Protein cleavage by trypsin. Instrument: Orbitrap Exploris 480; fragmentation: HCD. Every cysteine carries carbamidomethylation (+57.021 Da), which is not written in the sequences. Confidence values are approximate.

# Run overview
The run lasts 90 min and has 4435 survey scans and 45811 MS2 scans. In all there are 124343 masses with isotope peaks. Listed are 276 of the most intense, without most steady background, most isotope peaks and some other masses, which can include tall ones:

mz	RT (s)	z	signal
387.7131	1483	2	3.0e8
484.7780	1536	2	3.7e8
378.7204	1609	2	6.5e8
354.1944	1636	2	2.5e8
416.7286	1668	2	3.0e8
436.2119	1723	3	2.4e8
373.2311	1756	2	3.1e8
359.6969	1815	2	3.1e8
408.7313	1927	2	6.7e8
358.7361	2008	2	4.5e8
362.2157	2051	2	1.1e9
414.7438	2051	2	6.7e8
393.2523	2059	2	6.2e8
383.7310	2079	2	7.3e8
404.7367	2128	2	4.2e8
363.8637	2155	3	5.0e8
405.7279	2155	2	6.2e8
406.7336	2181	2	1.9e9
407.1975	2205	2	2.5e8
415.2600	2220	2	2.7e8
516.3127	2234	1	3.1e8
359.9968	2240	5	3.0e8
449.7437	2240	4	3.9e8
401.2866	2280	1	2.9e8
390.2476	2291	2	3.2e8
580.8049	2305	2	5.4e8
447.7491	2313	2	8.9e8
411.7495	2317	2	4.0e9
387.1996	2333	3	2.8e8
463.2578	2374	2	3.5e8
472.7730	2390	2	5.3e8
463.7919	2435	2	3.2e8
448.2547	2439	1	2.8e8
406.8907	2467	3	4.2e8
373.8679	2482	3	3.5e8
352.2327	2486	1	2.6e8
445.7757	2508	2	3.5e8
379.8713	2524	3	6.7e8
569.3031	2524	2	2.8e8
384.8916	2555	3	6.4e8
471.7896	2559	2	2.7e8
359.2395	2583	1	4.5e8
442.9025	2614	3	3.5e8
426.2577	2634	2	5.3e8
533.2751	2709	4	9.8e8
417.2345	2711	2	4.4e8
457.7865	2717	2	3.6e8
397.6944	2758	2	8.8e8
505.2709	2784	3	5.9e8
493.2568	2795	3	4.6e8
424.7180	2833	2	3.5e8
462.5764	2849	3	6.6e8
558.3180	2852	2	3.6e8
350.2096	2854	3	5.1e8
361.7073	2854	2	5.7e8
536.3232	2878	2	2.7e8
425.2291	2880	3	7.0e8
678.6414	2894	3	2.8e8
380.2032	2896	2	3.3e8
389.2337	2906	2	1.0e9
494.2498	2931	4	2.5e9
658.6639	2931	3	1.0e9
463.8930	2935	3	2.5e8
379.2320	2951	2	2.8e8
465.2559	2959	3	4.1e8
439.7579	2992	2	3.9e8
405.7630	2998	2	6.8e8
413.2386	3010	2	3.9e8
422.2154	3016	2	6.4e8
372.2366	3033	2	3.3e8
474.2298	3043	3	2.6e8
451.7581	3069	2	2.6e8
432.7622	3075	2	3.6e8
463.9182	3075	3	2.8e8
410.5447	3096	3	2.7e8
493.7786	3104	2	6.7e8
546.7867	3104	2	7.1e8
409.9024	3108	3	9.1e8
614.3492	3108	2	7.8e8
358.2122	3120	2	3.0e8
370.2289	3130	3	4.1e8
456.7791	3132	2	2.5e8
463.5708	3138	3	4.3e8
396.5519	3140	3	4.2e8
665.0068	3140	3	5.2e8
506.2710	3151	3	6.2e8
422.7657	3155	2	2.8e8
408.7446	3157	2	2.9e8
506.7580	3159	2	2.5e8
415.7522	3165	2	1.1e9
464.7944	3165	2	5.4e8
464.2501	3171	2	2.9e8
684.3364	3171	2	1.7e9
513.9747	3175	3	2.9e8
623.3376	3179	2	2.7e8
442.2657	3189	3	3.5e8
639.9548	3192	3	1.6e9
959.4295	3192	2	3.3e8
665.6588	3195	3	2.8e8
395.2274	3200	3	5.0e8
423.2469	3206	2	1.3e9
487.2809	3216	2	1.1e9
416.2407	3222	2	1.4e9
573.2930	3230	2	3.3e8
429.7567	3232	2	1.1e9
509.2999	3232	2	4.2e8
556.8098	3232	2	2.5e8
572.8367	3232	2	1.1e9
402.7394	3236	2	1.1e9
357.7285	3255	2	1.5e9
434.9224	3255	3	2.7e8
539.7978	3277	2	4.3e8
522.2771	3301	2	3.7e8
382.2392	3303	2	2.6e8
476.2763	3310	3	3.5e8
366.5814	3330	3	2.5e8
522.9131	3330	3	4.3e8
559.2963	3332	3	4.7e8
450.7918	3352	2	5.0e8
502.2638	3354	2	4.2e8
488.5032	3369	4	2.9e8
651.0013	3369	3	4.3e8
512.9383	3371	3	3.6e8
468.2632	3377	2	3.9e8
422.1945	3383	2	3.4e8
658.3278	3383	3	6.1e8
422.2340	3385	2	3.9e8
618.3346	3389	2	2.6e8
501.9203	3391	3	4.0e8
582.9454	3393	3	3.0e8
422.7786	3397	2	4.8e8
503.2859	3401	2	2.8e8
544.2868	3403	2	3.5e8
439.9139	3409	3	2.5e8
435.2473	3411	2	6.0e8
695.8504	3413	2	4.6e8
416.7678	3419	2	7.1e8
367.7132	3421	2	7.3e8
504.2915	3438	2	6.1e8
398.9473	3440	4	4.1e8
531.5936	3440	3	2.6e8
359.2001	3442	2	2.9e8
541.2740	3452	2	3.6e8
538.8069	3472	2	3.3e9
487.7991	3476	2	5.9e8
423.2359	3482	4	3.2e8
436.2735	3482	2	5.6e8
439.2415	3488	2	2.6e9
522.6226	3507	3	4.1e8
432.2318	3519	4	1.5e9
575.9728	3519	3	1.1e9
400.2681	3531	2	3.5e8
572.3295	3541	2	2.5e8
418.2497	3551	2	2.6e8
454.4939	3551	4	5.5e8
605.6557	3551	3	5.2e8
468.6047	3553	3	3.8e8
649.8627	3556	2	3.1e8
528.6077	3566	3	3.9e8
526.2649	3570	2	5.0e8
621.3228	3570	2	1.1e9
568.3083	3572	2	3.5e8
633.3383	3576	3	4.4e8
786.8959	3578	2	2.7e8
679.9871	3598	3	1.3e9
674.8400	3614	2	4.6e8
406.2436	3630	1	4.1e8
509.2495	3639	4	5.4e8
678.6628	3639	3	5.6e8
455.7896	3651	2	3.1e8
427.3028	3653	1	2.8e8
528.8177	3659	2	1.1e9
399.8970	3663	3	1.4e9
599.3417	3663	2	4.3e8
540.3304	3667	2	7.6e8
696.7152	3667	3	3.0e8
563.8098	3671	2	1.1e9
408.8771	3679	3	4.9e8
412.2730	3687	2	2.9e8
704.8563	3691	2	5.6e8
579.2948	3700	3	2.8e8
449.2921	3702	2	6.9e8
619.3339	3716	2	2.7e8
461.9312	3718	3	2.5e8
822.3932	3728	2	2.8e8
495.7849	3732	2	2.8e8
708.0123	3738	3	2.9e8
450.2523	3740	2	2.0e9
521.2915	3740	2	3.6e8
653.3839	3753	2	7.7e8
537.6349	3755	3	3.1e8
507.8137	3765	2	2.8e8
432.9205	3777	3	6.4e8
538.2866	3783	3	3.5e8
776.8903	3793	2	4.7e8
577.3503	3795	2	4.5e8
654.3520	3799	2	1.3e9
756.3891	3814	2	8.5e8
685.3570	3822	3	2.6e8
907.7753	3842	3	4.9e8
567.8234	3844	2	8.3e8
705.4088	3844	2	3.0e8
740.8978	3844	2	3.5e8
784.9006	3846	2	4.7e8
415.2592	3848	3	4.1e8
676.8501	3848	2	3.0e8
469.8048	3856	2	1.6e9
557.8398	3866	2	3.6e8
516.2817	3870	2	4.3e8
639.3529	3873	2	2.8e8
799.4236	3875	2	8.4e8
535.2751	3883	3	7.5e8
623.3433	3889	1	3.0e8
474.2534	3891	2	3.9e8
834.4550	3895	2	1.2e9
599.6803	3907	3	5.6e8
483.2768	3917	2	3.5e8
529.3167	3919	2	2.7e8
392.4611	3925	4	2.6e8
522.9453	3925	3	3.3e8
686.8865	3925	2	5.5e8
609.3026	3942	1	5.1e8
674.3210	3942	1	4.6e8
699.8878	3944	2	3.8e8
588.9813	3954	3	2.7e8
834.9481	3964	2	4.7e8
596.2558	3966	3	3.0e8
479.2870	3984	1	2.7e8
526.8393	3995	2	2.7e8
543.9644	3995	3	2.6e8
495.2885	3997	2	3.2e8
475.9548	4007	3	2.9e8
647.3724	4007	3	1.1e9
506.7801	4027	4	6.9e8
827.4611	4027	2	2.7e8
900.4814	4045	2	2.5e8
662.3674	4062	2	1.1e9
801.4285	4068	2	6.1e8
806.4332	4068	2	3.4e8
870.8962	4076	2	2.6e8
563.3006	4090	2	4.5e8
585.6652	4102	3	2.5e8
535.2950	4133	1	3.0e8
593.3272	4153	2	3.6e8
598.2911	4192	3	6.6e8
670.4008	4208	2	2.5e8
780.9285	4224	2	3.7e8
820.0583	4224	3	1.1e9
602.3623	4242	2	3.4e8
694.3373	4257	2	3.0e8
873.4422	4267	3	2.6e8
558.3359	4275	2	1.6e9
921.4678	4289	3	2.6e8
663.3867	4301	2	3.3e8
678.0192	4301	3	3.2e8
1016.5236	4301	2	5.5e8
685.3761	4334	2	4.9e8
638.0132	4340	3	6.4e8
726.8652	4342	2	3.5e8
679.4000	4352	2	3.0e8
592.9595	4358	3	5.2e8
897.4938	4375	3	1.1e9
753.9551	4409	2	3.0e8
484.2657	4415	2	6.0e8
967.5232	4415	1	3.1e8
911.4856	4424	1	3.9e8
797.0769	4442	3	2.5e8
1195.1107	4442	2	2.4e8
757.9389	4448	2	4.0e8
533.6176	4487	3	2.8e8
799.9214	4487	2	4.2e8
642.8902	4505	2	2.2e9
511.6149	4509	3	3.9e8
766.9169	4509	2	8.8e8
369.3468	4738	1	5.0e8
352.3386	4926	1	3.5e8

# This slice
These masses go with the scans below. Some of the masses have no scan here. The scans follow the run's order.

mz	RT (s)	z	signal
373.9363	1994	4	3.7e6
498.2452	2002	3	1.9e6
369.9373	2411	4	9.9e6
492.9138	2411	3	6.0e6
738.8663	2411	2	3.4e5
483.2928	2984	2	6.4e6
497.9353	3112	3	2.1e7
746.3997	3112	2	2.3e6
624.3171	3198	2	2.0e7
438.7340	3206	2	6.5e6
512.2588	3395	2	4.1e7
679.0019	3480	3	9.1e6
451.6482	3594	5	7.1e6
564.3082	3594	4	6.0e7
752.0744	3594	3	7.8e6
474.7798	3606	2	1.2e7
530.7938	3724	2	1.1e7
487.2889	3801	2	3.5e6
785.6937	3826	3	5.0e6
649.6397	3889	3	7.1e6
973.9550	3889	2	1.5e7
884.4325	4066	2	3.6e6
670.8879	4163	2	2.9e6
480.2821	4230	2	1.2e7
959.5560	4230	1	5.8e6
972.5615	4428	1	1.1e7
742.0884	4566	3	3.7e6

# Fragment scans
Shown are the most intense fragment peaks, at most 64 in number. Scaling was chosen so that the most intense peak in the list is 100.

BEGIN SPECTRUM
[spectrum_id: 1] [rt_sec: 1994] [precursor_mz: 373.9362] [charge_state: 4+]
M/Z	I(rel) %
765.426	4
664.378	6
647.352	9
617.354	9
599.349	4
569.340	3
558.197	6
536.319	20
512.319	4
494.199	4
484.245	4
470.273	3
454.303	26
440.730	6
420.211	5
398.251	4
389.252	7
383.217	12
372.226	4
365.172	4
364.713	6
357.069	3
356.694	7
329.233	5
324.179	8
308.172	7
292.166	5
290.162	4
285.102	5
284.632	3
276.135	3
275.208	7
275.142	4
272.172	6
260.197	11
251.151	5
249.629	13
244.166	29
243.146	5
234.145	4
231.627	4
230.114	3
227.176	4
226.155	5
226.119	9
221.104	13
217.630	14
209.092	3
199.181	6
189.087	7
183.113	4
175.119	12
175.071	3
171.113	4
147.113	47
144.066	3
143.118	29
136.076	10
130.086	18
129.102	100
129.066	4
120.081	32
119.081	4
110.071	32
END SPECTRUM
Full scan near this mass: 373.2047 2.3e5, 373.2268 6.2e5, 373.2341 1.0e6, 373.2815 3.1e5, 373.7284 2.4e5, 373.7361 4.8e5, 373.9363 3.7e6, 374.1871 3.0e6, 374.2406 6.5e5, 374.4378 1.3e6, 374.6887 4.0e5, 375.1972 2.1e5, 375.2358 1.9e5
Peaks accounted for: 110.071 [imm. H] | 120.081 [imm. F] | 129.102 [y1-H2O] | 130.086 [y1-NH3] | 143.118 [a2] | 147.113 [y1] | 171.113 [b2] | 275.208 [y2] | 290.162 [b3-H2O] | 308.172 [b3] | 324.179 [y5-NH3²⁺] | 372.226 [y3-NH3] | 383.217 [y6²⁺] | 389.252 [y3] | 440.730 [y7²⁺] | 484.245 [y8²⁺] | 536.319 [y4] | 647.352 [y5-NH3] | 664.378 [y5] | 765.426 [y6]
Plausible peptides:
#1 GLHM(+15.99)ASDTQFNKK (high, 99%)

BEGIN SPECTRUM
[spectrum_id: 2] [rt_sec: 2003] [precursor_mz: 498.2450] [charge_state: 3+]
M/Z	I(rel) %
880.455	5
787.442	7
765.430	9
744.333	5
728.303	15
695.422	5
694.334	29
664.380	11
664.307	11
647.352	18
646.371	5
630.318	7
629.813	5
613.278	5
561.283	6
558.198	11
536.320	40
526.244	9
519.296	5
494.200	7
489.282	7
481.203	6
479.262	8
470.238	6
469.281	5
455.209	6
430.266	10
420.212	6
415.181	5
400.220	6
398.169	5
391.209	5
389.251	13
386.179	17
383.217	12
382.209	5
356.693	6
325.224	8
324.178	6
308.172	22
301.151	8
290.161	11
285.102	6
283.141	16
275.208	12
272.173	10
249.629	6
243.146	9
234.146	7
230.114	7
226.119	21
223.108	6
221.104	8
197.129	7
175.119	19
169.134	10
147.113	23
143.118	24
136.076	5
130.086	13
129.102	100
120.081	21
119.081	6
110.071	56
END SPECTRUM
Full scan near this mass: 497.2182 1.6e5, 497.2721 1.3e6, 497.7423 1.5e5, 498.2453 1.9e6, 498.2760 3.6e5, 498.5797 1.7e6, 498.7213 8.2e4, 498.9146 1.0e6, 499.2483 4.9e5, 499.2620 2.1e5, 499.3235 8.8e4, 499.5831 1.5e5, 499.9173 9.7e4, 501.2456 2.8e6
Same neutral mass as scan 1, in a different charge state and at about the same time. Shared peaks include that scan's b3, y1, y2, y3, y4, y5, y6 and y6²⁺.
Peaks accounted for: 110.071 [imm. H] | 120.081 [imm. F] | 129.102 [y1-H2O] | 130.086 [y1-NH3] | 143.118 [a2] | 147.113 [y1] | 230.114 [internal TQ] | 243.146 [internal NK] | 275.208 [y2] | 285.102 [internal HM(+15.99)] | 290.161 [b3-H2O] | 308.172 [b3] | 324.178 [y5-NH3²⁺] | 383.217 [y6²⁺] | 389.251 [y3] | 391.209 [b4-CH4SO] | 415.181 [b8²⁺] | 455.209 [b4] | 519.296 [y4-NH3] | 526.244 [b5] | 536.320 [y4] | 613.278 [b6] | 647.352 [y5-NH3] | 664.307 [b7-CH4SO] | 664.380 [y5] | 728.303 [b7] | 765.430 [y6] | 880.455 [y7]
Plausible peptides:
#1 GLHM(+15.99)ASDTQFNKK (high, 99%)

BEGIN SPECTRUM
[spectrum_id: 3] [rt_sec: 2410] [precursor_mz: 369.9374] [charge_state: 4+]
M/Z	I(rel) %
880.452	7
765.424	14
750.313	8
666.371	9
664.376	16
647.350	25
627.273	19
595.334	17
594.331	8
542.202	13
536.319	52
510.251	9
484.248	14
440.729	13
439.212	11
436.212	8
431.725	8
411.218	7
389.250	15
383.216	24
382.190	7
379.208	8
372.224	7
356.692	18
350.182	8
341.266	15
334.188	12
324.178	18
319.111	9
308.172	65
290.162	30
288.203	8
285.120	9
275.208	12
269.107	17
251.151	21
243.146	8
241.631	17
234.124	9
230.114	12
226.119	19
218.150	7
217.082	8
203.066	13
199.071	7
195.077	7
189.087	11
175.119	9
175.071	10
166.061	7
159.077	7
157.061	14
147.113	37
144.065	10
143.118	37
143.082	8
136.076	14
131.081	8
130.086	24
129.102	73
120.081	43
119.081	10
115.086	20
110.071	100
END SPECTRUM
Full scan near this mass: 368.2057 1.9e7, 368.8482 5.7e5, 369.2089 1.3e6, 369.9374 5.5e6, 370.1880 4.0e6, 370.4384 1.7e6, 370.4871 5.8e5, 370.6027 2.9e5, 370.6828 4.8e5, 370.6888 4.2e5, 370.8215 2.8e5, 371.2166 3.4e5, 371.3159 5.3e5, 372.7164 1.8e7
Relative to scan 2, the neutral mass is about 15.99 Da lighter. The peaks in common include that scan's y1, y2, y3, y4, y5, y6, y6²⁺ and y7. Moved by the same mass: that scan's b4 to 439.212, b5 to 510.251.
Peaks accounted for: 110.071 [imm. H] | 120.081 [imm. F] | 129.102 [y1-H2O] | 130.086 [y1-NH3] | 131.081 [internal AS-CO] | 143.118 [a2] | 147.113 [y1] | 159.077 [internal AS] | 175.071 [internal SD-CO] | 189.087 [internal DT-CO] | 199.071 [internal DT-H2O] | 203.066 [internal SD] | 217.082 [internal DT] | 230.114 [internal TQ] | 243.146 [internal NK] | 251.151 [internal LH] | 269.107 [internal HM] | 275.208 [y2] | 290.162 [b3-H2O] | 308.172 [b3] | 324.178 [y5-NH3²⁺] | 372.224 [y3-NH3] | 382.190 [internal LHM] | 383.216 [y6²⁺] | 389.250 [y3] | 411.218 [a4] | 431.725 [y7-H2O²⁺] | 436.212 [y11³⁺] | 439.212 [b4] | 440.729 [y7²⁺] | 484.248 [y8²⁺] | 510.251 [b5] | 536.319 [y4] | 647.350 [y5-NH3] | 664.376 [y5] | 765.424 [y6] | 880.452 [y7]
Plausible peptides:
#1 GLHMASDTQFNKK (high, 99%)

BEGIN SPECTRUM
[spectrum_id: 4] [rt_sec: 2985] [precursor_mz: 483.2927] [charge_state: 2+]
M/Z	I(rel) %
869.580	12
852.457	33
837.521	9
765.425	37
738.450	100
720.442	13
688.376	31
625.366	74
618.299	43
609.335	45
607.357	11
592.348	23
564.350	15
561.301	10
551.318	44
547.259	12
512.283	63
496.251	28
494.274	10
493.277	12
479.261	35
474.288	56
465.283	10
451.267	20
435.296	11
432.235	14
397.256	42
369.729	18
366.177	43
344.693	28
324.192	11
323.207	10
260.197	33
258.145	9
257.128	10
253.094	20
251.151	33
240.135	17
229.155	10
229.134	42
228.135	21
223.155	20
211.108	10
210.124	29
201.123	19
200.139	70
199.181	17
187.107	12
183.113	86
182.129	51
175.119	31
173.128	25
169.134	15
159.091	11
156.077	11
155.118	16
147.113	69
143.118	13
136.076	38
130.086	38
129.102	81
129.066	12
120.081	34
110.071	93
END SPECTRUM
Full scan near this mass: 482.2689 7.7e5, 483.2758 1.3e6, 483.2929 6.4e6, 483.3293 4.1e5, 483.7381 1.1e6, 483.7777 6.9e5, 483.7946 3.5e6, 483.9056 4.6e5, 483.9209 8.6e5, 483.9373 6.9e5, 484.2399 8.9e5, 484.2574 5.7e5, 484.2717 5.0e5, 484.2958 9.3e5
Peaks accounted for: 110.071 [imm. H] | 129.102 [y1-H2O] | 130.086 [y1-NH3] | 147.113 [y1] | 200.139 [a2] | 210.124 [b2-H2O] | 211.108 [b2-NH3] | 223.155 [internal HL-CO] | 228.135 [b2] | 251.151 [internal HL] | 253.094 [internal DH] | 260.197 [y2] | 323.207 [b3-H2O] | 324.192 [b3-NH3] | 344.693 [b6-H2O²⁺] | 366.177 [internal LDH] | 369.729 [y6²⁺] | 397.256 [y3] | 474.288 [parent-H2O²⁺] | 479.261 [internal LLDH] | 494.274 [y4-H2O] | 512.283 [y4] | 551.318 [b5-H2O] | 607.357 [y5-H2O] | 625.366 [y5] | 688.376 [b6-H2O] | 720.442 [y6-H2O] | 738.450 [y6] | 837.521 [y7]
Plausible peptides:
#1 QVLLDHLK (high, 99%)

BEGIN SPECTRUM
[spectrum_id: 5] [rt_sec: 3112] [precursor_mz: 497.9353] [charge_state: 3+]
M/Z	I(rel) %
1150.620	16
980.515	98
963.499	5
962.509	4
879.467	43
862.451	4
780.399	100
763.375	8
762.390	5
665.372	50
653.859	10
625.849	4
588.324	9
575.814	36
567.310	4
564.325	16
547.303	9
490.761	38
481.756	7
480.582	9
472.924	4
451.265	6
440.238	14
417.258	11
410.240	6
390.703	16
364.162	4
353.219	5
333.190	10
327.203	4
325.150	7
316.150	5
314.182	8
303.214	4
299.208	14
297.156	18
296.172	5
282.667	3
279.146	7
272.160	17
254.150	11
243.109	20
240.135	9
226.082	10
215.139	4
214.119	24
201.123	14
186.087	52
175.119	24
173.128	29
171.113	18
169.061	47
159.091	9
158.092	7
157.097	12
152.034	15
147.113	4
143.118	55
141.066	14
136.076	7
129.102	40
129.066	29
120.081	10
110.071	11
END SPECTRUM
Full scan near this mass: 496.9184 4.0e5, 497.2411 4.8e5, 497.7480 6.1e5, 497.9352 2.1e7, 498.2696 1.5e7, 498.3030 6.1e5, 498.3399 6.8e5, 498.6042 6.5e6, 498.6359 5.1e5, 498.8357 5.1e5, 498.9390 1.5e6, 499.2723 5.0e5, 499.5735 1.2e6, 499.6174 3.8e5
Peaks accounted for: 120.081 [imm. F] | 129.102 [internal GV-CO] | 143.118 [internal GI-CO] | 157.097 [internal GV] | 158.092 [a2] | 169.061 [b2-NH3] | 171.113 [internal GI] | 173.128 [internal TV-CO] | 175.119 [y1] | 186.087 [b2] | 201.123 [internal TV] | 214.119 [internal GVG] | 215.139 [internal IT] | 226.082 [b3-NH3] | 243.109 [b3] | 254.150 [internal GIT-H2O] | 272.160 [internal GIT] | 282.667 [y4²⁺] | 303.214 [y2] | 316.150 [internal TVD] | 325.150 [b4-NH3] | 327.203 [internal GVGI] | 333.190 [y5²⁺] | 390.703 [y6²⁺] | 417.258 [y3] | 440.238 [y7²⁺] | 481.756 [y8-H2O²⁺] | 490.761 [y8²⁺] | 547.303 [y9²⁺] | 564.325 [y4] | 575.814 [y10²⁺] | 653.859 [y12²⁺] | 665.372 [y5] | 762.390 [y6-H2O] | 763.375 [y6-NH3] | 780.399 [y6] | 879.467 [y7] | 962.509 [y8-H2O] | 980.515 [y8] | 1150.620 [y10]
Plausible peptides:
#1 GQGVGITVDTFNKR (high, 99%)

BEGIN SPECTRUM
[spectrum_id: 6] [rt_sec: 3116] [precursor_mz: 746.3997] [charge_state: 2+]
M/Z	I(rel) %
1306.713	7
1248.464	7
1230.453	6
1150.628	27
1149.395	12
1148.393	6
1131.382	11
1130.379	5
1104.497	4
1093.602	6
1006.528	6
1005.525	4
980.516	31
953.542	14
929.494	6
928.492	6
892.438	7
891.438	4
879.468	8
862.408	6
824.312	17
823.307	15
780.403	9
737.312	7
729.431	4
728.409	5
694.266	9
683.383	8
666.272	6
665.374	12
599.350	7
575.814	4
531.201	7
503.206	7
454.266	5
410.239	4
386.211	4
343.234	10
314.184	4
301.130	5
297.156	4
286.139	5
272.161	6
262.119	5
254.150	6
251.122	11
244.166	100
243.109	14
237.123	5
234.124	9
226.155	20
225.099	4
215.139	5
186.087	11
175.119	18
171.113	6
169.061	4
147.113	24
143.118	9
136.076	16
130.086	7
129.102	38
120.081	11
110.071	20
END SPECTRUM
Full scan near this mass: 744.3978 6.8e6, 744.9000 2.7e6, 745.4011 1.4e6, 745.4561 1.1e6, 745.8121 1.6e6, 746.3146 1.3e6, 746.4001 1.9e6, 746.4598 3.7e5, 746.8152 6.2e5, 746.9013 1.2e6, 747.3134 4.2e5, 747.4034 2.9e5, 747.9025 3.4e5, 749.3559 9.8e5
Same neutral mass as scan 5, at another charge and at about the same time. Recurring here: that scan's b3, y1, y5, y6, y7, y8, y10 and y10²⁺.
Peaks accounted for: 120.081 [imm. F] | 169.061 [b2-NH3] | 175.119 [y1] | 186.087 [b2] | 225.099 [b3-H2O] | 243.109 [b3] | 254.150 [internal GIT-H2O] | 272.161 [internal GIT] | 575.814 [y10²⁺] | 665.374 [y5] | 780.403 [y6] | 879.468 [y7] | 980.516 [y8] | 1093.602 [y9] | 1150.628 [y10] | 1306.713 [y12]
Plausible peptides:
#1 GQGVGITVDTFNKR (high, 99%)

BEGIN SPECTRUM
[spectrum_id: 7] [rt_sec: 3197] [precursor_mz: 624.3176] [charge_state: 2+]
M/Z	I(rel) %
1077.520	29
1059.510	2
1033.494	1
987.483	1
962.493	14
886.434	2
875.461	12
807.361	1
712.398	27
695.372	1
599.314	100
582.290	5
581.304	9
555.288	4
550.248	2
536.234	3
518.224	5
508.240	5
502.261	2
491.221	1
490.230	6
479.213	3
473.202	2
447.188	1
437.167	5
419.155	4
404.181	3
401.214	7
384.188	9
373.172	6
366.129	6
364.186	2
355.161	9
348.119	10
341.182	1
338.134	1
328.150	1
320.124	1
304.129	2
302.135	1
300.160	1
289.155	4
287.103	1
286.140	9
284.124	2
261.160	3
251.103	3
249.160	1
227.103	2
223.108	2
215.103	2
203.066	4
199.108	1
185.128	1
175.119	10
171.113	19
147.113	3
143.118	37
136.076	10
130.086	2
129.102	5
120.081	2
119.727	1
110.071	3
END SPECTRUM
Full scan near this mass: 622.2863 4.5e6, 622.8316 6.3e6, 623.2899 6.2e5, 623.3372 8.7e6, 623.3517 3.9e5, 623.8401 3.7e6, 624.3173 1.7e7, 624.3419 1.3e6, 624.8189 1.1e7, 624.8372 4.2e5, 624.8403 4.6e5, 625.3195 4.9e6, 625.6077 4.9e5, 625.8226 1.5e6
Peaks accounted for: 136.076 [imm. Y] | 143.118 [a2] | 171.113 [b2] | 175.119 [y1] | 199.108 [internal PT] | 203.066 [internal DS] | 215.103 [internal VD] | 223.108 [internal SY-CO] | 227.103 [internal PE] | 251.103 [internal SY] | 284.124 [internal VDS-H2O] | 286.140 [b3] | 300.160 [y5²⁺] | 302.135 [internal VDS] | 328.150 [internal TPE] | 348.119 [internal DSY-H2O] | 355.161 [b4-H2O] | 364.186 [internal SYI] | 366.129 [internal DSY] | 373.172 [b4] | 384.188 [y3-NH3] | 401.214 [y3] | 479.213 [internal DSYI] | 502.261 [y4] | 508.240 [a5] | 518.224 [b5-H2O] | 536.234 [b5] | 581.304 [y5-H2O] | 582.290 [y5-NH3] | 599.314 [y5] | 695.372 [y6-NH3] | 712.398 [y6] | 875.461 [y7] | 962.493 [y8] | 1059.510 [y9-H2O] | 1077.520 [y9]
Plausible peptides:
#1 AVDSYIPTPER (high, 99%)

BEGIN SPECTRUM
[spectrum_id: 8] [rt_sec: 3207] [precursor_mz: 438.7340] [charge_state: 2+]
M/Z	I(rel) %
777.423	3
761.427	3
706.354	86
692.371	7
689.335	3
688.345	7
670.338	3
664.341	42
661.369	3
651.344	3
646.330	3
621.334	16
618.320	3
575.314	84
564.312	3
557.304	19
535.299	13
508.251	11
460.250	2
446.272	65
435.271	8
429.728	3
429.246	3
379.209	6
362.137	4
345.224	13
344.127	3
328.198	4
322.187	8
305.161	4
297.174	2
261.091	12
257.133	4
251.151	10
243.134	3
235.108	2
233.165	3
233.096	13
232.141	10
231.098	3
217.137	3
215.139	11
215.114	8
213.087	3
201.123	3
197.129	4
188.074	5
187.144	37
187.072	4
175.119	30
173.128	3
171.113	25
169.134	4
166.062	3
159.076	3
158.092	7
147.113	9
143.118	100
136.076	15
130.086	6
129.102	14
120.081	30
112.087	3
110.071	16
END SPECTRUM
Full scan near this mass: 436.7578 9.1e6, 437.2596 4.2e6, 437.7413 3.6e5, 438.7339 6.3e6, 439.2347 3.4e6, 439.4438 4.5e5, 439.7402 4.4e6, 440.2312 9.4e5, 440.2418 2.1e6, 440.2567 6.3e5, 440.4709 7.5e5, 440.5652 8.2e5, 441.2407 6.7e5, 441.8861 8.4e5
Peaks accounted for: 112.087 [imm. R-NH3] | 143.118 [a2] | 158.092 [y1-NH3] | 171.113 [b2] | 175.119 [y1] | 187.144 [internal TL-CO] | 197.129 [internal TL-H2O] | 213.087 [internal ET-H2O] | 215.114 [y2-NH3] | 215.139 [internal TL] | 231.098 [internal ET] | 232.141 [y2] | 233.096 [internal ME-CO] | 261.091 [internal ME] | 328.198 [y3-NH3] | 344.127 [internal MET-H2O] | 345.224 [y3] | 362.137 [internal MET] | 429.246 [y4-NH3] | 429.728 [parent-H2O²⁺] | 446.272 [y4] | 557.304 [y5-H2O] | 575.314 [y5] | 688.345 [y6-H2O] | 706.354 [y6]
Plausible peptides:
#1 GLMETLGR (high, 98%)
Looks chimeric with: IHQEIAGEIFR [z=3] - 251.151 [b2] | 322.187 [y2] | 379.209 [b3] | 435.271 [y3] | 508.251 [b4] | 564.312 [y4] | 621.334 [b5] | 692.371 [b6]

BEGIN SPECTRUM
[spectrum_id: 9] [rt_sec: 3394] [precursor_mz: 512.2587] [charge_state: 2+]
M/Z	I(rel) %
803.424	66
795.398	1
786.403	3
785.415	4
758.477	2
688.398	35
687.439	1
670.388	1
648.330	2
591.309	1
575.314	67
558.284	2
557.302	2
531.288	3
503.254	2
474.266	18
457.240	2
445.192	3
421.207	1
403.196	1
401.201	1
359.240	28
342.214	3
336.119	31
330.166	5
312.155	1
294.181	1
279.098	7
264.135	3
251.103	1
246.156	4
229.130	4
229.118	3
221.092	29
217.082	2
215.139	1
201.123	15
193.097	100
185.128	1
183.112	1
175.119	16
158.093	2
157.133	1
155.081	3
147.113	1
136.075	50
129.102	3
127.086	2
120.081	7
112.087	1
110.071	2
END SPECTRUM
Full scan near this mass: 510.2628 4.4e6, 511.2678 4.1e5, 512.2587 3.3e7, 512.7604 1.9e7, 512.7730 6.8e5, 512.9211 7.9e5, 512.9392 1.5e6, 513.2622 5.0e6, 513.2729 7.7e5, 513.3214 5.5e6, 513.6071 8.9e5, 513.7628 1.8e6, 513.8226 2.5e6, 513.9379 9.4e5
Peaks accounted for: 112.087 [imm. R-NH3] | 136.075 [imm. Y] | 157.133 [internal LA-CO] | 158.093 [y1-NH3] | 175.119 [y1] | 185.128 [internal LA] | 193.097 [a2] | 201.123 [internal DI-CO] | 215.139 [internal IT] | 217.082 [internal TD] | 221.092 [b2] | 229.118 [internal DI] | 229.130 [y2-NH3] | 246.156 [y2] | 251.103 [internal YD-CO] | 279.098 [internal YD] | 312.155 [internal DIT-H2O] | 330.166 [internal DIT] | 336.119 [b3] | 342.214 [y3-NH3] | 359.240 [y3] | 401.201 [internal TDLA] | 445.192 [internal DITD] | 457.240 [y4-NH3] | 474.266 [y4] | 503.254 [parent-H2O²⁺] | 557.302 [y5-H2O] | 558.284 [y5-NH3] | 575.314 [y5] | 670.388 [y6-H2O] | 688.398 [y6] | 785.415 [y7-H2O] | 786.403 [y7-NH3] | 803.424 [y7]
Plausible peptides:
#1 GYDITDLAR (high, 99%)

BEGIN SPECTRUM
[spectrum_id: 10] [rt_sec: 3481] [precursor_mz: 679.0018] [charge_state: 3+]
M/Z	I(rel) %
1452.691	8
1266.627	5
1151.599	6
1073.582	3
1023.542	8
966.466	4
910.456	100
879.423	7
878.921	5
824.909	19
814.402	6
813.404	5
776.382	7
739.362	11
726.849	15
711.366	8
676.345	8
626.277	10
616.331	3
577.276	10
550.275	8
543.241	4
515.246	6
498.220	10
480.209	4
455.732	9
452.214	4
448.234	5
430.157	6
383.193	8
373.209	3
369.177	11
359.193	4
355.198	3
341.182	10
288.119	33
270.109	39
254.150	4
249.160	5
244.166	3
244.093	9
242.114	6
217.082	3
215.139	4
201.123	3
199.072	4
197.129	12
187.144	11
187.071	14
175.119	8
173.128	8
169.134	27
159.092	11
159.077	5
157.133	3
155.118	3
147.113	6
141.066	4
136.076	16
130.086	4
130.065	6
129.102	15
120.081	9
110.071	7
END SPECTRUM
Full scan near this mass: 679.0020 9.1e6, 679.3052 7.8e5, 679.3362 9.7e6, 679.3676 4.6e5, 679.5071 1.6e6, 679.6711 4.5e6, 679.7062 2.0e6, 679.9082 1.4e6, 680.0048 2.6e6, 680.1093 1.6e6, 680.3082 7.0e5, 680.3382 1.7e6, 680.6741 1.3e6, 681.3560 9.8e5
Peaks accounted for: 110.071 [imm. H] | 159.077 [a2] | 169.134 [internal VP-CO] | 173.128 [internal TV-CO] | 175.119 [y1] | 187.071 [b2] | 197.129 [internal VP] | 199.072 [internal DT-H2O] | 201.123 [internal TV] | 217.082 [internal DT] | 244.093 [internal DQ] | 254.150 [internal PVG] | 270.109 [b3-H2O] | 288.119 [b3] | 369.177 [b4-H2O] | 383.193 [internal PVGE] | 430.157 [internal GEDQ] | 448.234 [y3] | 455.732 [y7²⁺] | 498.220 [internal PVGED] | 577.276 [y4] | 626.277 [internal PVGEDQ] | 676.345 [y5] | 726.849 [y12²⁺] | 776.382 [y13²⁺] | 813.404 [y6] | 824.909 [y14²⁺] | 910.456 [y7] | 1023.542 [y8] | 1151.599 [y9] | 1266.627 [y10] | 1452.691 [y12]
Plausible peptides:
#1 ADTVPVGEDQIPHVELCR (high, 99%)

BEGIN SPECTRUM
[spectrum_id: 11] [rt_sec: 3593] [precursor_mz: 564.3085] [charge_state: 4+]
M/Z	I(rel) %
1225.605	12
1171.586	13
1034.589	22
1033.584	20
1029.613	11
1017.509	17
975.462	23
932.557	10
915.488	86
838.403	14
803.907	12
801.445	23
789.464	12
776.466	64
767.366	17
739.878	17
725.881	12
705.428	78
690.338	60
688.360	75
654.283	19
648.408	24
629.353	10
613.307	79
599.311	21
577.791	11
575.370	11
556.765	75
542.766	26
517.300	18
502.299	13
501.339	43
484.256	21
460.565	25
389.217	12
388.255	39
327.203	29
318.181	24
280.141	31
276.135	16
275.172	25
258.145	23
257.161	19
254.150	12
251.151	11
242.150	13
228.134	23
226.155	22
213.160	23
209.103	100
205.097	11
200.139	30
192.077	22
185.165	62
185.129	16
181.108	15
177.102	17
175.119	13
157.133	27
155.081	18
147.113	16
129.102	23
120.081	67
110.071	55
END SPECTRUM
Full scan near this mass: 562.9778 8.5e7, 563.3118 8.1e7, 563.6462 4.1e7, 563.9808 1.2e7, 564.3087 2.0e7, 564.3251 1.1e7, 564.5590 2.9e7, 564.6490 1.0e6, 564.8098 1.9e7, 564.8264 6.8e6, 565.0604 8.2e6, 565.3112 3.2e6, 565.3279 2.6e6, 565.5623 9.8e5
Peaks accounted for: 110.071 [imm. H] | 120.081 [imm. F] | 129.102 [y1-H2O] | 147.113 [y1] | 155.081 [internal PG] | 157.133 [internal IA-CO] | 177.102 [internal GF-CO] | 181.108 [a2] | 185.129 [internal IA] | 205.097 [internal GF] | 209.103 [b2] | 228.134 [internal GVA] | 242.150 [internal LQ] | 251.151 [internal HL] | 254.150 [internal PGV] | 257.161 [y2-H2O] | 258.145 [y2-NH3] | 275.172 [y2] | 276.135 [internal AGF] | 280.141 [b3] | 318.181 [internal GFL] | 388.255 [y3] | 389.217 [internal AGFL] | 460.565 [b14³⁺] | 501.339 [y4] | 502.299 [internal FLLQ] | 556.765 [b11²⁺] | 613.307 [b12²⁺] | 648.408 [y5] | 654.283 [b7] | 690.338 [b14²⁺] | 705.428 [y6] | 739.878 [b15²⁺] | 767.366 [b8] | 776.466 [y7] | 803.907 [b17²⁺] | 838.403 [b9] | 932.557 [y9] | 975.462 [b10] | 1029.613 [y10] | 1225.605 [b12]
Plausible peptides:
#1 AHASTEGIAHHLPGVAGFLLQK (high, 99%)

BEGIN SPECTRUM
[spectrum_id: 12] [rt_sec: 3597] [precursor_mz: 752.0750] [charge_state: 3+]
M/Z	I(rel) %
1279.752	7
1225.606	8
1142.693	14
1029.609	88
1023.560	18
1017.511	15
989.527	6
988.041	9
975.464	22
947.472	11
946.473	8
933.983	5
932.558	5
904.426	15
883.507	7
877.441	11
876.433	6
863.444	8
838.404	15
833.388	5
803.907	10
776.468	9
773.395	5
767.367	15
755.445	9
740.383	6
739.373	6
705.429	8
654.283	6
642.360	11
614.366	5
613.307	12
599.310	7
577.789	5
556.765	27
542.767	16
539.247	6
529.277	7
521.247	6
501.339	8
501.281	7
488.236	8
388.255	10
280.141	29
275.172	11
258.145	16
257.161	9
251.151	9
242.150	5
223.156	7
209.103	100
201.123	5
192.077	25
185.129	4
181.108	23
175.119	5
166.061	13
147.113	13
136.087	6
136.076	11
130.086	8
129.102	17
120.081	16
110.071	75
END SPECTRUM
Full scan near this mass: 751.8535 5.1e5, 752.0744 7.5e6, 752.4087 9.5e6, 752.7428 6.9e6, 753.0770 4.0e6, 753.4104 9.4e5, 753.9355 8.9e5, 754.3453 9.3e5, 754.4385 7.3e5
The same neutral mass as scan 11, at another charge and at about the same time. Shared peaks include scan 11's y1, y2, y3, y4, y6, y7, y9 and y10.
Peaks accounted for: 110.071 [imm. H] | 120.081 [imm. F] | 129.102 [y1-H2O] | 130.086 [y1-NH3] | 147.113 [y1] | 181.108 [a2] | 185.129 [internal IA] | 209.103 [b2] | 223.156 [internal HL-CO] | 242.150 [internal LQ] | 251.151 [internal HL] | 257.161 [y2-H2O] | 258.145 [y2-NH3] | 275.172 [y2] | 280.141 [b3] | 388.255 [y3] | 488.236 [b10²⁺] | 501.339 [y4] | 529.277 [internal PGVAGF] | 556.765 [b11²⁺] | 613.307 [b12²⁺] | 654.283 [b7] | 705.429 [y6] | 739.373 [a8] | 767.367 [b8] | 776.468 [y7] | 803.907 [b17²⁺] | 838.404 [b9] | 877.441 [b18²⁺] | 932.558 [y9] | 933.983 [b19²⁺] | 947.472 [a10] | 975.464 [b10] | 988.041 [y19²⁺] | 1023.560 [y20²⁺] | 1029.609 [y10] | 1142.693 [y11] | 1225.606 [b12] | 1279.752 [y12]
Plausible peptides:
#1 AHASTEGIAHHLPGVAGFLLQK (high, 99%)

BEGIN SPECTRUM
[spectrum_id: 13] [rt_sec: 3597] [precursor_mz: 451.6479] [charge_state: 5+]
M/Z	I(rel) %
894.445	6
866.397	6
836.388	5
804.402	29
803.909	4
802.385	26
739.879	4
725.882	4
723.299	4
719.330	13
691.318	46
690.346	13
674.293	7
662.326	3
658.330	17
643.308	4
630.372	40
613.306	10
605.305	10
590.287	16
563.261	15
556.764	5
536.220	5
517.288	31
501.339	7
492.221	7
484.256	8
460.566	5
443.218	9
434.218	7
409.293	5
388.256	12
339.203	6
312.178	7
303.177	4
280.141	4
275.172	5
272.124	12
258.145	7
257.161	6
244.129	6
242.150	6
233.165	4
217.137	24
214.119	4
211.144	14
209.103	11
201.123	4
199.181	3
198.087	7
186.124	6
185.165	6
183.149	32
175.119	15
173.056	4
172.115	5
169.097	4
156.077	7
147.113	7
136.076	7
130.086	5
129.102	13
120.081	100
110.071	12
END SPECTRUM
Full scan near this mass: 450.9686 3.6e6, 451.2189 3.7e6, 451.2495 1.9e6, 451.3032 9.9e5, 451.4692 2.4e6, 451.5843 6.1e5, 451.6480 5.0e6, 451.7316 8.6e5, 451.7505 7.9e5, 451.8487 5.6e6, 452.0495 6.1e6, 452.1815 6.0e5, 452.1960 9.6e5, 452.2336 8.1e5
The same neutral mass as scan 12, at another charge and at about the same time. Recurring here: scan 12's b3, b11²⁺, b12²⁺, b17²⁺, y1, y2, y3 and y4.
Peaks accounted for: 110.071 [imm. H] | 120.081 [imm. F] | 129.102 [y1-H2O] | 130.086 [y1-NH3] | 147.113 [y1] | 209.103 [b2] | 242.150 [internal GIA] | 257.161 [y2-H2O] | 258.145 [y2-NH3] | 275.172 [y2] | 280.141 [b3] | 388.256 [y3] | 460.566 [b14³⁺] | 501.339 [y4] | 556.764 [b11²⁺] | 613.306 [b12²⁺] | 690.346 [b14²⁺] | 739.879 [b15²⁺] | 803.909 [b17²⁺]
Plausible peptides:
#1 AHASTEGIAHHLPGVAGFLLQK (high, 99%)
Looks chimeric with: VNVQHEDIFEFMHR [z=4] - 175.119 [y1] | 214.119 [b2] | 312.178 [y2] | 443.218 [y3] | 590.287 [y4] | 719.330 [y5] | 866.397 [y6]

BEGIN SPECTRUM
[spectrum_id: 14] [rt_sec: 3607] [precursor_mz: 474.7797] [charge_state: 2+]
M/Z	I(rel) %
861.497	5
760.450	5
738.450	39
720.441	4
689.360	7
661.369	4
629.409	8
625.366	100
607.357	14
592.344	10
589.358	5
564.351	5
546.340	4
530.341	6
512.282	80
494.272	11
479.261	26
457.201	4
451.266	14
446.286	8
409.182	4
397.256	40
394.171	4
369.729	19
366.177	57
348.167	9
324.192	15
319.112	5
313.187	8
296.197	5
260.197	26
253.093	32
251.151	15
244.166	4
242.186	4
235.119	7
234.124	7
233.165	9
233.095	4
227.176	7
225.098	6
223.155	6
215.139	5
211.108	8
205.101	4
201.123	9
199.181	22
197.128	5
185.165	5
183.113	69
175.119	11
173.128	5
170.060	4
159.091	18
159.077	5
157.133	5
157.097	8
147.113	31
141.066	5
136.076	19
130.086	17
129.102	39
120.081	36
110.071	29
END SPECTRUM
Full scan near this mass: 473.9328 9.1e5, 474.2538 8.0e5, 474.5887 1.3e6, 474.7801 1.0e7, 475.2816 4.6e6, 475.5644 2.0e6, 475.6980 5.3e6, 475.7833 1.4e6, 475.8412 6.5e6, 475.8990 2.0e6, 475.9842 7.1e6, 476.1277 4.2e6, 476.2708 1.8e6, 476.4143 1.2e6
Against scan 4, the neutral mass is about 17.03 Da lighter. Recurring here: that scan's y1, y2, y3, y4, y5, y6 and y6²⁺. Moved by the same mass: scan 4's b2 to 211.108.
Peaks accounted for: 110.071 [imm. H] | 129.102 [y1-H2O] | 130.086 [y1-NH3] | 147.113 [y1] | 183.113 [a2] | 199.181 [internal LL-CO] | 211.108 [b2] | 223.155 [internal HL-CO] | 225.098 [internal DH-CO] | 227.176 [internal LL] | 242.186 [y2-H2O] | 251.151 [internal HL] | 253.093 [internal DH] | 260.197 [y2] | 296.197 [a3] | 313.187 [y5²⁺] | 324.192 [b3] | 366.177 [internal LDH] | 369.729 [y6²⁺] | 397.256 [y3] | 479.261 [internal LLDH] | 494.272 [y4-H2O] | 512.282 [y4] | 607.357 [y5-H2O] | 625.366 [y5] | 661.369 [a6] | 689.360 [b6] | 720.441 [y6-H2O] | 738.450 [y6]
Plausible peptides:
#1 (-17.03)-QVLLDHLK (high, 99%)

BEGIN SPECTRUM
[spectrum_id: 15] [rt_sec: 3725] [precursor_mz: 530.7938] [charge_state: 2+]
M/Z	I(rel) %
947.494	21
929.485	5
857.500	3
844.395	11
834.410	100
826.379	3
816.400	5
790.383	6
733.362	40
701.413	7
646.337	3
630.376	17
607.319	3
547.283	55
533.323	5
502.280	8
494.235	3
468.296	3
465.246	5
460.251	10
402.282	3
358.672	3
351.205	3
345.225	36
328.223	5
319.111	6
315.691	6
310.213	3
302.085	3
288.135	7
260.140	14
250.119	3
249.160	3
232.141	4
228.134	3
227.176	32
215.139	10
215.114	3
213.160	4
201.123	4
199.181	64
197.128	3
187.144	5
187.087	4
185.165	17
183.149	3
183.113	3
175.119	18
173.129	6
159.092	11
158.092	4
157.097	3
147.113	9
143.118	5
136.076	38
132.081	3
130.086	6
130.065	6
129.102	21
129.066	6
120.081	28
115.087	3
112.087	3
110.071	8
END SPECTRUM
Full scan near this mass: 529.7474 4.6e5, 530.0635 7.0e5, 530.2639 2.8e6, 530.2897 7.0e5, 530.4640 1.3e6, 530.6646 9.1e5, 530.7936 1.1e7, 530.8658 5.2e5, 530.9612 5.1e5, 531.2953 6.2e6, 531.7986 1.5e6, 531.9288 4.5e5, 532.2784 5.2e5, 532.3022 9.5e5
Peaks accounted for: 112.087 [imm. R-NH3] | 158.092 [y1-NH3] | 159.092 [imm. W] | 175.119 [y1] | 187.144 [internal LT-CO] | 197.128 [internal LT-H2O] | 199.181 [a2] | 215.114 [y2-NH3] | 215.139 [internal LT] | 227.176 [b2] | 232.141 [y2] | 260.140 [internal TW-CO] | 288.135 [internal TW] | 310.213 [b3-H2O] | 328.223 [b3] | 345.225 [y3] | 358.672 [y6-NH3²⁺] | 460.251 [y4] | 465.246 [y8-H2O²⁺] | 547.283 [y5] | 733.362 [y6] | 816.400 [y7-H2O] | 834.410 [y7] | 929.485 [y8-H2O] | 947.494 [y8]
Plausible peptides:
#1 ILTWSDLGR (high, 99%)

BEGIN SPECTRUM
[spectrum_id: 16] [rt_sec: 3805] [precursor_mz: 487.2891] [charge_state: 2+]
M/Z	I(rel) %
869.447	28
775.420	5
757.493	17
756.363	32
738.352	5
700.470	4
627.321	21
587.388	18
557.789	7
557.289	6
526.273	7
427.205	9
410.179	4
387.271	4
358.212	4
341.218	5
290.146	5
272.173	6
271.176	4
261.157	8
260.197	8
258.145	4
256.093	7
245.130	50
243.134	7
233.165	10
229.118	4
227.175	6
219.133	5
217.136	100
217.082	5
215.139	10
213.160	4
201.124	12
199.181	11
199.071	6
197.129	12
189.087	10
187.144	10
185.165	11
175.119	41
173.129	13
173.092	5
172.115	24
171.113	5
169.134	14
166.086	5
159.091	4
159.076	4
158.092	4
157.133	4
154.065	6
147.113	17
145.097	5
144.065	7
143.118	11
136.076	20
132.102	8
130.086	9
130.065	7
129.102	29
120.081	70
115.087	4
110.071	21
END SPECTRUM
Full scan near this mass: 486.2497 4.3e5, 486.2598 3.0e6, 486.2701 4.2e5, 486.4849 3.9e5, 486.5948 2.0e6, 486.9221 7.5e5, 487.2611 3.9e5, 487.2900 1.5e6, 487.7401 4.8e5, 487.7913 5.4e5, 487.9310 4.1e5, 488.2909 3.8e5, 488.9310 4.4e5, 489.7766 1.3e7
Peaks accounted for: 158.092 [y1-NH3] | 175.119 [y1] | 189.087 [a2] | 199.071 [b2-H2O] | 217.082 [b2] | 256.093 [b3-H2O] | 271.176 [y2-NH3] | 387.271 [y3] | 587.388 [y5] | 700.470 [y6] | 757.493 [y7]
Plausible peptides:
#1 DTGLSLVLR (fairly high, 90%)

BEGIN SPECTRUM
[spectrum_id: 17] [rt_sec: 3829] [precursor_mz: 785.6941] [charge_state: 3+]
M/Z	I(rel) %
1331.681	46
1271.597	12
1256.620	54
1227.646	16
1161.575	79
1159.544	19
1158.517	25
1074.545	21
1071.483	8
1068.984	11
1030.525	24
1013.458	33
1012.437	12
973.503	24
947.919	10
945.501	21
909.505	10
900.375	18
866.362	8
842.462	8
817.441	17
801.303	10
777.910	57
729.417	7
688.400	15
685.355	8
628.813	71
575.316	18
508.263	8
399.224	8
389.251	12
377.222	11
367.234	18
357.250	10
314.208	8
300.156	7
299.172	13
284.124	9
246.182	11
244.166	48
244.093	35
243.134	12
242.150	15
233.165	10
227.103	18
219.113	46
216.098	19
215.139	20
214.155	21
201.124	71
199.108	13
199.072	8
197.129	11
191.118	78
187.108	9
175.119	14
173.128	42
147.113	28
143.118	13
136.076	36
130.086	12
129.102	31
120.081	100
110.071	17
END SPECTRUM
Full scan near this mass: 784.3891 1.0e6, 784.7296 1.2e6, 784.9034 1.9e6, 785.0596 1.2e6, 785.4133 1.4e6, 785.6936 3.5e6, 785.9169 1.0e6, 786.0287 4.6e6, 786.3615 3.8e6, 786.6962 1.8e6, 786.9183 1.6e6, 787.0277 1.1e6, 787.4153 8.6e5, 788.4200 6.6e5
Peaks accounted for: 110.071 [imm. H] | 120.081 [imm. F] | 129.102 [y1-H2O] | 130.086 [y1-NH3] | 147.113 [y1] | 191.118 [a2] | 219.113 [b2] | 246.182 [y2] | 377.222 [y3] | 508.263 [y4] | 947.919 [y16²⁺] | 1012.437 [y17²⁺] | 1068.984 [y18²⁺] | 1071.483 [y9] | 1158.517 [y10] | 1271.597 [y11]
Plausible peptides:
#1 AFLENEDQHLSAEDTFMMVK (high, 99%)

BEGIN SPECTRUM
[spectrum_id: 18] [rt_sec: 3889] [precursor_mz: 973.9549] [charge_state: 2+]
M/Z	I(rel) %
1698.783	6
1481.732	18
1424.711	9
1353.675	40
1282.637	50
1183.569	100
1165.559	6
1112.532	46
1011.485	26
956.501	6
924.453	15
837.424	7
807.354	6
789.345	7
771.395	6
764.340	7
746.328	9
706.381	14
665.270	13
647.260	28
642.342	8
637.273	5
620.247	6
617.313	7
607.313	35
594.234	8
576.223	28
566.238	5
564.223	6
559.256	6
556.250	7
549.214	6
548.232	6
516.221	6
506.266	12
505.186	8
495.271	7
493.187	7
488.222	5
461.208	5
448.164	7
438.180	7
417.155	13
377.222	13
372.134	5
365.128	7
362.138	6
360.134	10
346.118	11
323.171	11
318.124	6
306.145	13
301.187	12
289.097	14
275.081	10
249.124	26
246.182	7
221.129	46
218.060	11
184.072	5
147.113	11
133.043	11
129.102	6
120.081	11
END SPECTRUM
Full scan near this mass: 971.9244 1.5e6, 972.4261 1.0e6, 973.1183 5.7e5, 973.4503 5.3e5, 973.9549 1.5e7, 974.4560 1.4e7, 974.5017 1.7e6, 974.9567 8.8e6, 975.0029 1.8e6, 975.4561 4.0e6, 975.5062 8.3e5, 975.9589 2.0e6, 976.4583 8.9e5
Peaks accounted for: 120.081 [imm. F] | 129.102 [y1-H2O] | 133.043 [imm. C(cam)] | 147.113 [y1] | 218.060 [internal GC] | 221.129 [a2] | 246.182 [y2] | 249.124 [b2] | 275.081 [internal GCG] | 289.097 [internal CGA] | 306.145 [b3] | 346.118 [internal GCGA] | 360.134 [internal CGAA] | 362.138 [internal TEM] | 365.128 [internal FGC] | 377.222 [y3] | 448.164 [b4-H2O] | 461.208 [internal MVTE] | 505.186 [b5-H2O] | 506.266 [y4] | 566.238 [a6] | 576.223 [b6-H2O] | 594.234 [b6] | 607.313 [y5] | 637.273 [a7] | 647.260 [b7-H2O] | 665.270 [b7] | 706.381 [y6] | 746.328 [b8-H2O] | 764.340 [b8] | 837.424 [y7] | 924.453 [y8] | 1011.485 [y9] | 1112.532 [y10] | 1165.559 [y11-H2O] | 1183.569 [y11] | 1282.637 [y12] | 1353.675 [y13] | 1424.711 [y14] | 1481.732 [y15] | 1698.783 [y17]
Plausible peptides:
#1 TFGCGAAVATSSMVTEMVK (high, 99%)

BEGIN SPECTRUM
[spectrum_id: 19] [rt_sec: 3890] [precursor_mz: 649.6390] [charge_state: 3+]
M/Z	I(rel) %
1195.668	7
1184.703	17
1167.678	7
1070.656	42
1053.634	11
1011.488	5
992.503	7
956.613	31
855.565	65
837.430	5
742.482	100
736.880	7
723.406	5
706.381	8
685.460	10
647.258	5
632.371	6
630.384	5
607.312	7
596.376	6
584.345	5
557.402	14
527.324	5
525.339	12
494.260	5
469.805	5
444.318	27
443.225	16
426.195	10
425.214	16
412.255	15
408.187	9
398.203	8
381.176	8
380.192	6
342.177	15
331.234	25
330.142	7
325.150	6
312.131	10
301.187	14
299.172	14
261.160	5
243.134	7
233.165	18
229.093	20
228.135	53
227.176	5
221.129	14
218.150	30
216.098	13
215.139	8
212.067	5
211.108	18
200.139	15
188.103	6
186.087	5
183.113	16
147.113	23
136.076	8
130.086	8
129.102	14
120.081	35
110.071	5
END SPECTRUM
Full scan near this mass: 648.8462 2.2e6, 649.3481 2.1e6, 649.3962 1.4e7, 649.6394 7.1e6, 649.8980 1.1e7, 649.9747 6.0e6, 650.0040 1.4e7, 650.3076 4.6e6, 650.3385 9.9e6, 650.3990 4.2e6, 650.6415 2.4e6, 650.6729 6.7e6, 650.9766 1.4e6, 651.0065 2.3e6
The same neutral mass as scan 18, at another charge and at about the same time. Shared peaks include scan 18's y1, y5, y6, y7 and y9.
Peaks accounted for: 120.081 [imm. F] | 129.102 [y1-H2O] | 130.086 [y1-NH3] | 147.113 [y1] | 221.129 [a2] | 607.312 [y5] | 647.258 [b7-H2O] | 706.381 [y6] | 837.430 [y7] | 1011.488 [y9]
Plausible peptides:
#1 TFGCGAAVATSSMVTEMVK (fairly high, 90%)
Looks chimeric with: INNTLGQILLAK [z=2] - 218.150 [y2] | 228.135 [b2] | 331.234 [y3] | 342.177 [b3] | 443.225 [b4] | 444.318 [y4] | 557.402 [y5] | 685.460 [y6] | 742.482 [y7] | 855.565 [y8] | 956.613 [y9] | 1070.656 [y10] | 1184.703 [y11]

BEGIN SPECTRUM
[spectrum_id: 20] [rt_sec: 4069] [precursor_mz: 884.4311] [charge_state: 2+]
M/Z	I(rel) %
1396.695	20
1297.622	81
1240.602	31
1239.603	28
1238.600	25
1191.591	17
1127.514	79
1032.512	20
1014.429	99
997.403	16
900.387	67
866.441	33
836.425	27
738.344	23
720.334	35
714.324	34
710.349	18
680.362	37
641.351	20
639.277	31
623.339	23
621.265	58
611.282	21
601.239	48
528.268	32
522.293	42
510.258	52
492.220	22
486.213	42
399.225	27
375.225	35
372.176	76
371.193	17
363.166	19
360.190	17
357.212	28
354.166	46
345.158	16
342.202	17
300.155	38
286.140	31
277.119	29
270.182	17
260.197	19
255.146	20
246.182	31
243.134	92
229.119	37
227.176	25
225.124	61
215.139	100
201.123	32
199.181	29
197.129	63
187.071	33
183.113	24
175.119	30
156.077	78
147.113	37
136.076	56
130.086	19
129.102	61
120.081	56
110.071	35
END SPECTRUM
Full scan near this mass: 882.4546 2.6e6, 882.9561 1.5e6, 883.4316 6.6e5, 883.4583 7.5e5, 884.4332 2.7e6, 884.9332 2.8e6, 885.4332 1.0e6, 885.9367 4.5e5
Peaks accounted for: 110.071 [imm. H] | 156.077 [y1] | 187.071 [internal GE] | 199.181 [internal LL-CO] | 201.123 [internal EV-CO] | 215.139 [a2] | 225.124 [b2-H2O] | 227.176 [internal LL] | 229.119 [internal EV] | 243.134 [b2] | 255.146 [y2] | 270.182 [internal VGL] | 286.140 [internal EVG] | 300.155 [internal GEI] | 342.202 [internal LEV] | 354.166 [b3-H2O] | 372.176 [b3] | 399.225 [internal LEVG] | 486.213 [y4] | 510.258 [b5-H2O] | 528.268 [b5] | 601.239 [y5] | 623.339 [b6-H2O] | 641.351 [b6] | 714.324 [y6] | 900.387 [y8] | 997.403 [y9-NH3] | 1014.429 [y9] | 1127.514 [y10] | 1240.602 [y11] | 1297.622 [y12] | 1396.695 [y13]
Plausible peptides:
#1 ELEVGLLNGEIDCAVH (high, 99%)

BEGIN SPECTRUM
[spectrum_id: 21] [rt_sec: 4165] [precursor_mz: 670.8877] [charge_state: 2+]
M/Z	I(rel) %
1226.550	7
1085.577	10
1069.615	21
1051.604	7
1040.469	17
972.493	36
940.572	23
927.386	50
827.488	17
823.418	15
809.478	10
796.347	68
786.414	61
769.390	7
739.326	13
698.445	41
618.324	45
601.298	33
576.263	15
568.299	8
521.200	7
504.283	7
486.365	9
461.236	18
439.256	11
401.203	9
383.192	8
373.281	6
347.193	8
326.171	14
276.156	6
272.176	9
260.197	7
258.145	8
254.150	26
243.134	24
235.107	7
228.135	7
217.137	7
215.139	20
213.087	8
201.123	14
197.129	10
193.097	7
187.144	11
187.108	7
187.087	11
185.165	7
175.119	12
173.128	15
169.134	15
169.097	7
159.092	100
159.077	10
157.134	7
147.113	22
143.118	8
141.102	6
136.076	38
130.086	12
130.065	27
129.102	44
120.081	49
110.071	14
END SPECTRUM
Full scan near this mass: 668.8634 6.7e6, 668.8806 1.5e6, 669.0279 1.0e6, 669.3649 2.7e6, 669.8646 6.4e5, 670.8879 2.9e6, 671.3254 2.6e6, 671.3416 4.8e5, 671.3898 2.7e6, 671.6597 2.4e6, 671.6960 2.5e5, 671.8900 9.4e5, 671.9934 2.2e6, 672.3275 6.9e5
Peaks accounted for: 129.102 [y1-H2O] | 130.086 [y1-NH3] | 147.113 [y1] | 159.077 [b2] | 254.150 [b3-H2O] | 260.197 [y2] | 373.281 [y3] | 383.192 [b4-H2O] | 401.203 [b4] | 486.365 [y4] | 698.445 [y6] | 809.478 [y7-H2O] | 827.488 [y7] | 940.572 [y8] | 1051.604 [y9-H2O] | 1069.615 [y9]
Plausible peptides:
#1 GTIEIEPDLLLK (high, 99%)

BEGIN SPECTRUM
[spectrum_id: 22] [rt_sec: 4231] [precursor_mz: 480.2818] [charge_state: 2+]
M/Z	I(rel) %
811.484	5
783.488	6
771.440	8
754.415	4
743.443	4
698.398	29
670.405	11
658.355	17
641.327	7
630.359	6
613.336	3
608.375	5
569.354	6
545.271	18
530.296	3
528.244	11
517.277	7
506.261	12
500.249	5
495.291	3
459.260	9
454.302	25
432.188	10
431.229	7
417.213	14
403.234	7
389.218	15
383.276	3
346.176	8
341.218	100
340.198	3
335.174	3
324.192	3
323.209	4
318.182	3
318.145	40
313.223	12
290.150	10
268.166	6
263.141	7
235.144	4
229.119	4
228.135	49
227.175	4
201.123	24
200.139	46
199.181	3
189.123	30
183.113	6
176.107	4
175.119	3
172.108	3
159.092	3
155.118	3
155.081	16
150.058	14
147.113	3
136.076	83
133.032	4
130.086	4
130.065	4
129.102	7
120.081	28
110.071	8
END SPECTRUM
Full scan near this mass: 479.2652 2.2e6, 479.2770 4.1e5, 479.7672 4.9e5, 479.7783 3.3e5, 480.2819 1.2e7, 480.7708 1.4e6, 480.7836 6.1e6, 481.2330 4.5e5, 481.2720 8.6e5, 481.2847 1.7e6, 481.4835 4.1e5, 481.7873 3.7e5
Peaks accounted for: 136.076 [imm. Y] | 155.081 [internal PG] | 189.123 [y2] | 199.181 [internal LI-CO] | 200.139 [a2] | 227.175 [internal LI] | 228.135 [b2] | 235.144 [internal YV-CO] | 263.141 [internal YV] | 268.166 [internal IPG] | 313.223 [a3] | 318.145 [internal PGY] | 323.209 [b3-H2O] | 324.192 [b3-NH3] | 341.218 [b3] | 417.213 [internal PGYV] | 431.229 [internal IPGY] | 454.302 [b4] | 506.261 [y5] | 608.375 [b6] | 743.443 [a7] | 754.415 [b7-NH3] | 771.440 [b7]
Plausible peptides:
#1 NLIIPGYVA (fairly high, 95%)

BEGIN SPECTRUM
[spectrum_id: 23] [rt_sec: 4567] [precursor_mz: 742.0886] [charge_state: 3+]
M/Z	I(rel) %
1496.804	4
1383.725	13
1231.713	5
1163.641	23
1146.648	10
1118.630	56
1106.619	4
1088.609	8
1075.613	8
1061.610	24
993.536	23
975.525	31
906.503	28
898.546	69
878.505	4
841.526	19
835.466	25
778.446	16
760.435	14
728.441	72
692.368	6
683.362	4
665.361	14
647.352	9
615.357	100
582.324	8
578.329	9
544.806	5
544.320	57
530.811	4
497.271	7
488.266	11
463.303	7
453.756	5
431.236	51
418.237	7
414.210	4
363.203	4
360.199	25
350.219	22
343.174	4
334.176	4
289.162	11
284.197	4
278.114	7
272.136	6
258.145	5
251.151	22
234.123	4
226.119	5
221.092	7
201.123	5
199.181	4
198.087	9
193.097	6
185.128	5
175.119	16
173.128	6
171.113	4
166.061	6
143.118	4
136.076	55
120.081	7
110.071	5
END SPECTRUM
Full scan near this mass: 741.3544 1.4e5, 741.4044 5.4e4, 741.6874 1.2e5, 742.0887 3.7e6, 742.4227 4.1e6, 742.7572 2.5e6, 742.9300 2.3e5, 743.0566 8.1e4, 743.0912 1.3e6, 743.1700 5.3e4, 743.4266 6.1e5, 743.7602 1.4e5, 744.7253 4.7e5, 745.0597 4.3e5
Peaks accounted for: 110.071 [imm. H] | 136.076 [imm. Y] | 143.118 [internal LG-CO] | 171.113 [internal LG] | 173.128 [internal SL-CO] | 175.119 [y1] | 185.128 [internal LA] | 193.097 [internal GY-CO] | 201.123 [internal SL] | 221.092 [internal GY] | 251.151 [b2] | 258.145 [internal SLG] | 272.136 [y2-NH3] | 278.114 [internal GYG] | 284.197 [internal GLL] | 289.162 [y2] | 334.176 [internal LGY] | 343.174 [y3-NH3] | 350.219 [b3] | 360.199 [y3] | 414.210 [y4-NH3] | 418.237 [b8²⁺] | 431.236 [y4] | 453.756 [b9²⁺] | 463.303 [b4] | 488.266 [b10-H2O²⁺] | 497.271 [b10²⁺] | 544.320 [y5] | 544.806 [b11-H2O²⁺] | 578.329 [b5] | 582.324 [b12²⁺] | 615.357 [y6] | 647.352 [b6-H2O] | 665.361 [b6] | 683.362 [b14-H2O²⁺] | 692.368 [b14²⁺] | 728.441 [y7] | 760.435 [b7-H2O] | 778.446 [b7] | 835.466 [b8] | 841.526 [y8] | 878.505 [a9] | 898.546 [y9] | 906.503 [b9] | 975.525 [b10-H2O] | 993.536 [b10] | 1061.610 [y10] | 1088.609 [b11-H2O] | 1106.619 [b11] | 1118.630 [y11] | 1163.641 [b12] | 1231.713 [y12] | 1383.725 [b14] | 1496.804 [b15]
Plausible peptides:
#1 IHVIDSLGASLGYGLLALAANR (high, 99%)

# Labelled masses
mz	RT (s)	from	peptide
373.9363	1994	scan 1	GLHM(+15.99)ASDTQFNKK
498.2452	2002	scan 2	GLHM(+15.99)ASDTQFNKK
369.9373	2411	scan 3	GLHMASDTQFNKK
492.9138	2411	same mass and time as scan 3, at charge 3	GLHMASDTQFNKK
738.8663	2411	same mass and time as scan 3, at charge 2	GLHMASDTQFNKK
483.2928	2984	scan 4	QVLLDHLK
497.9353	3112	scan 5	GQGVGITVDTFNKR
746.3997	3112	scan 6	GQGVGITVDTFNKR
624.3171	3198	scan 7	AVDSYIPTPER
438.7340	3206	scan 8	GLMETLGR
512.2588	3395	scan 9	GYDITDLAR
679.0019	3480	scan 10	ADTVPVGEDQIPHVELCR
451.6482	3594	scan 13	AHASTEGIAHHLPGVAGFLLQK
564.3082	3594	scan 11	AHASTEGIAHHLPGVAGFLLQK
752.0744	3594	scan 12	AHASTEGIAHHLPGVAGFLLQK
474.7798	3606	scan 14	(-17.03)-QVLLDHLK
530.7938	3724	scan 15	ILTWSDLGR
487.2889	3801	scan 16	DTGLSLVLR
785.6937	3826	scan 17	AFLENEDQHLSAEDTFMMVK
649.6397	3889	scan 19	TFGCGAAVATSSMVTEMVK
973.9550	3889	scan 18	TFGCGAAVATSSMVTEMVK
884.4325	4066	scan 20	ELEVGLLNGEIDCAVH
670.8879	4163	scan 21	GTIEIEPDLLLK
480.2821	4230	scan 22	NLIIPGYVA
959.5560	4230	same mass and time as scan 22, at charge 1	NLIIPGYVA
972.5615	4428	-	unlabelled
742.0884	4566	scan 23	IHVIDSLGASLGYGLLALAANR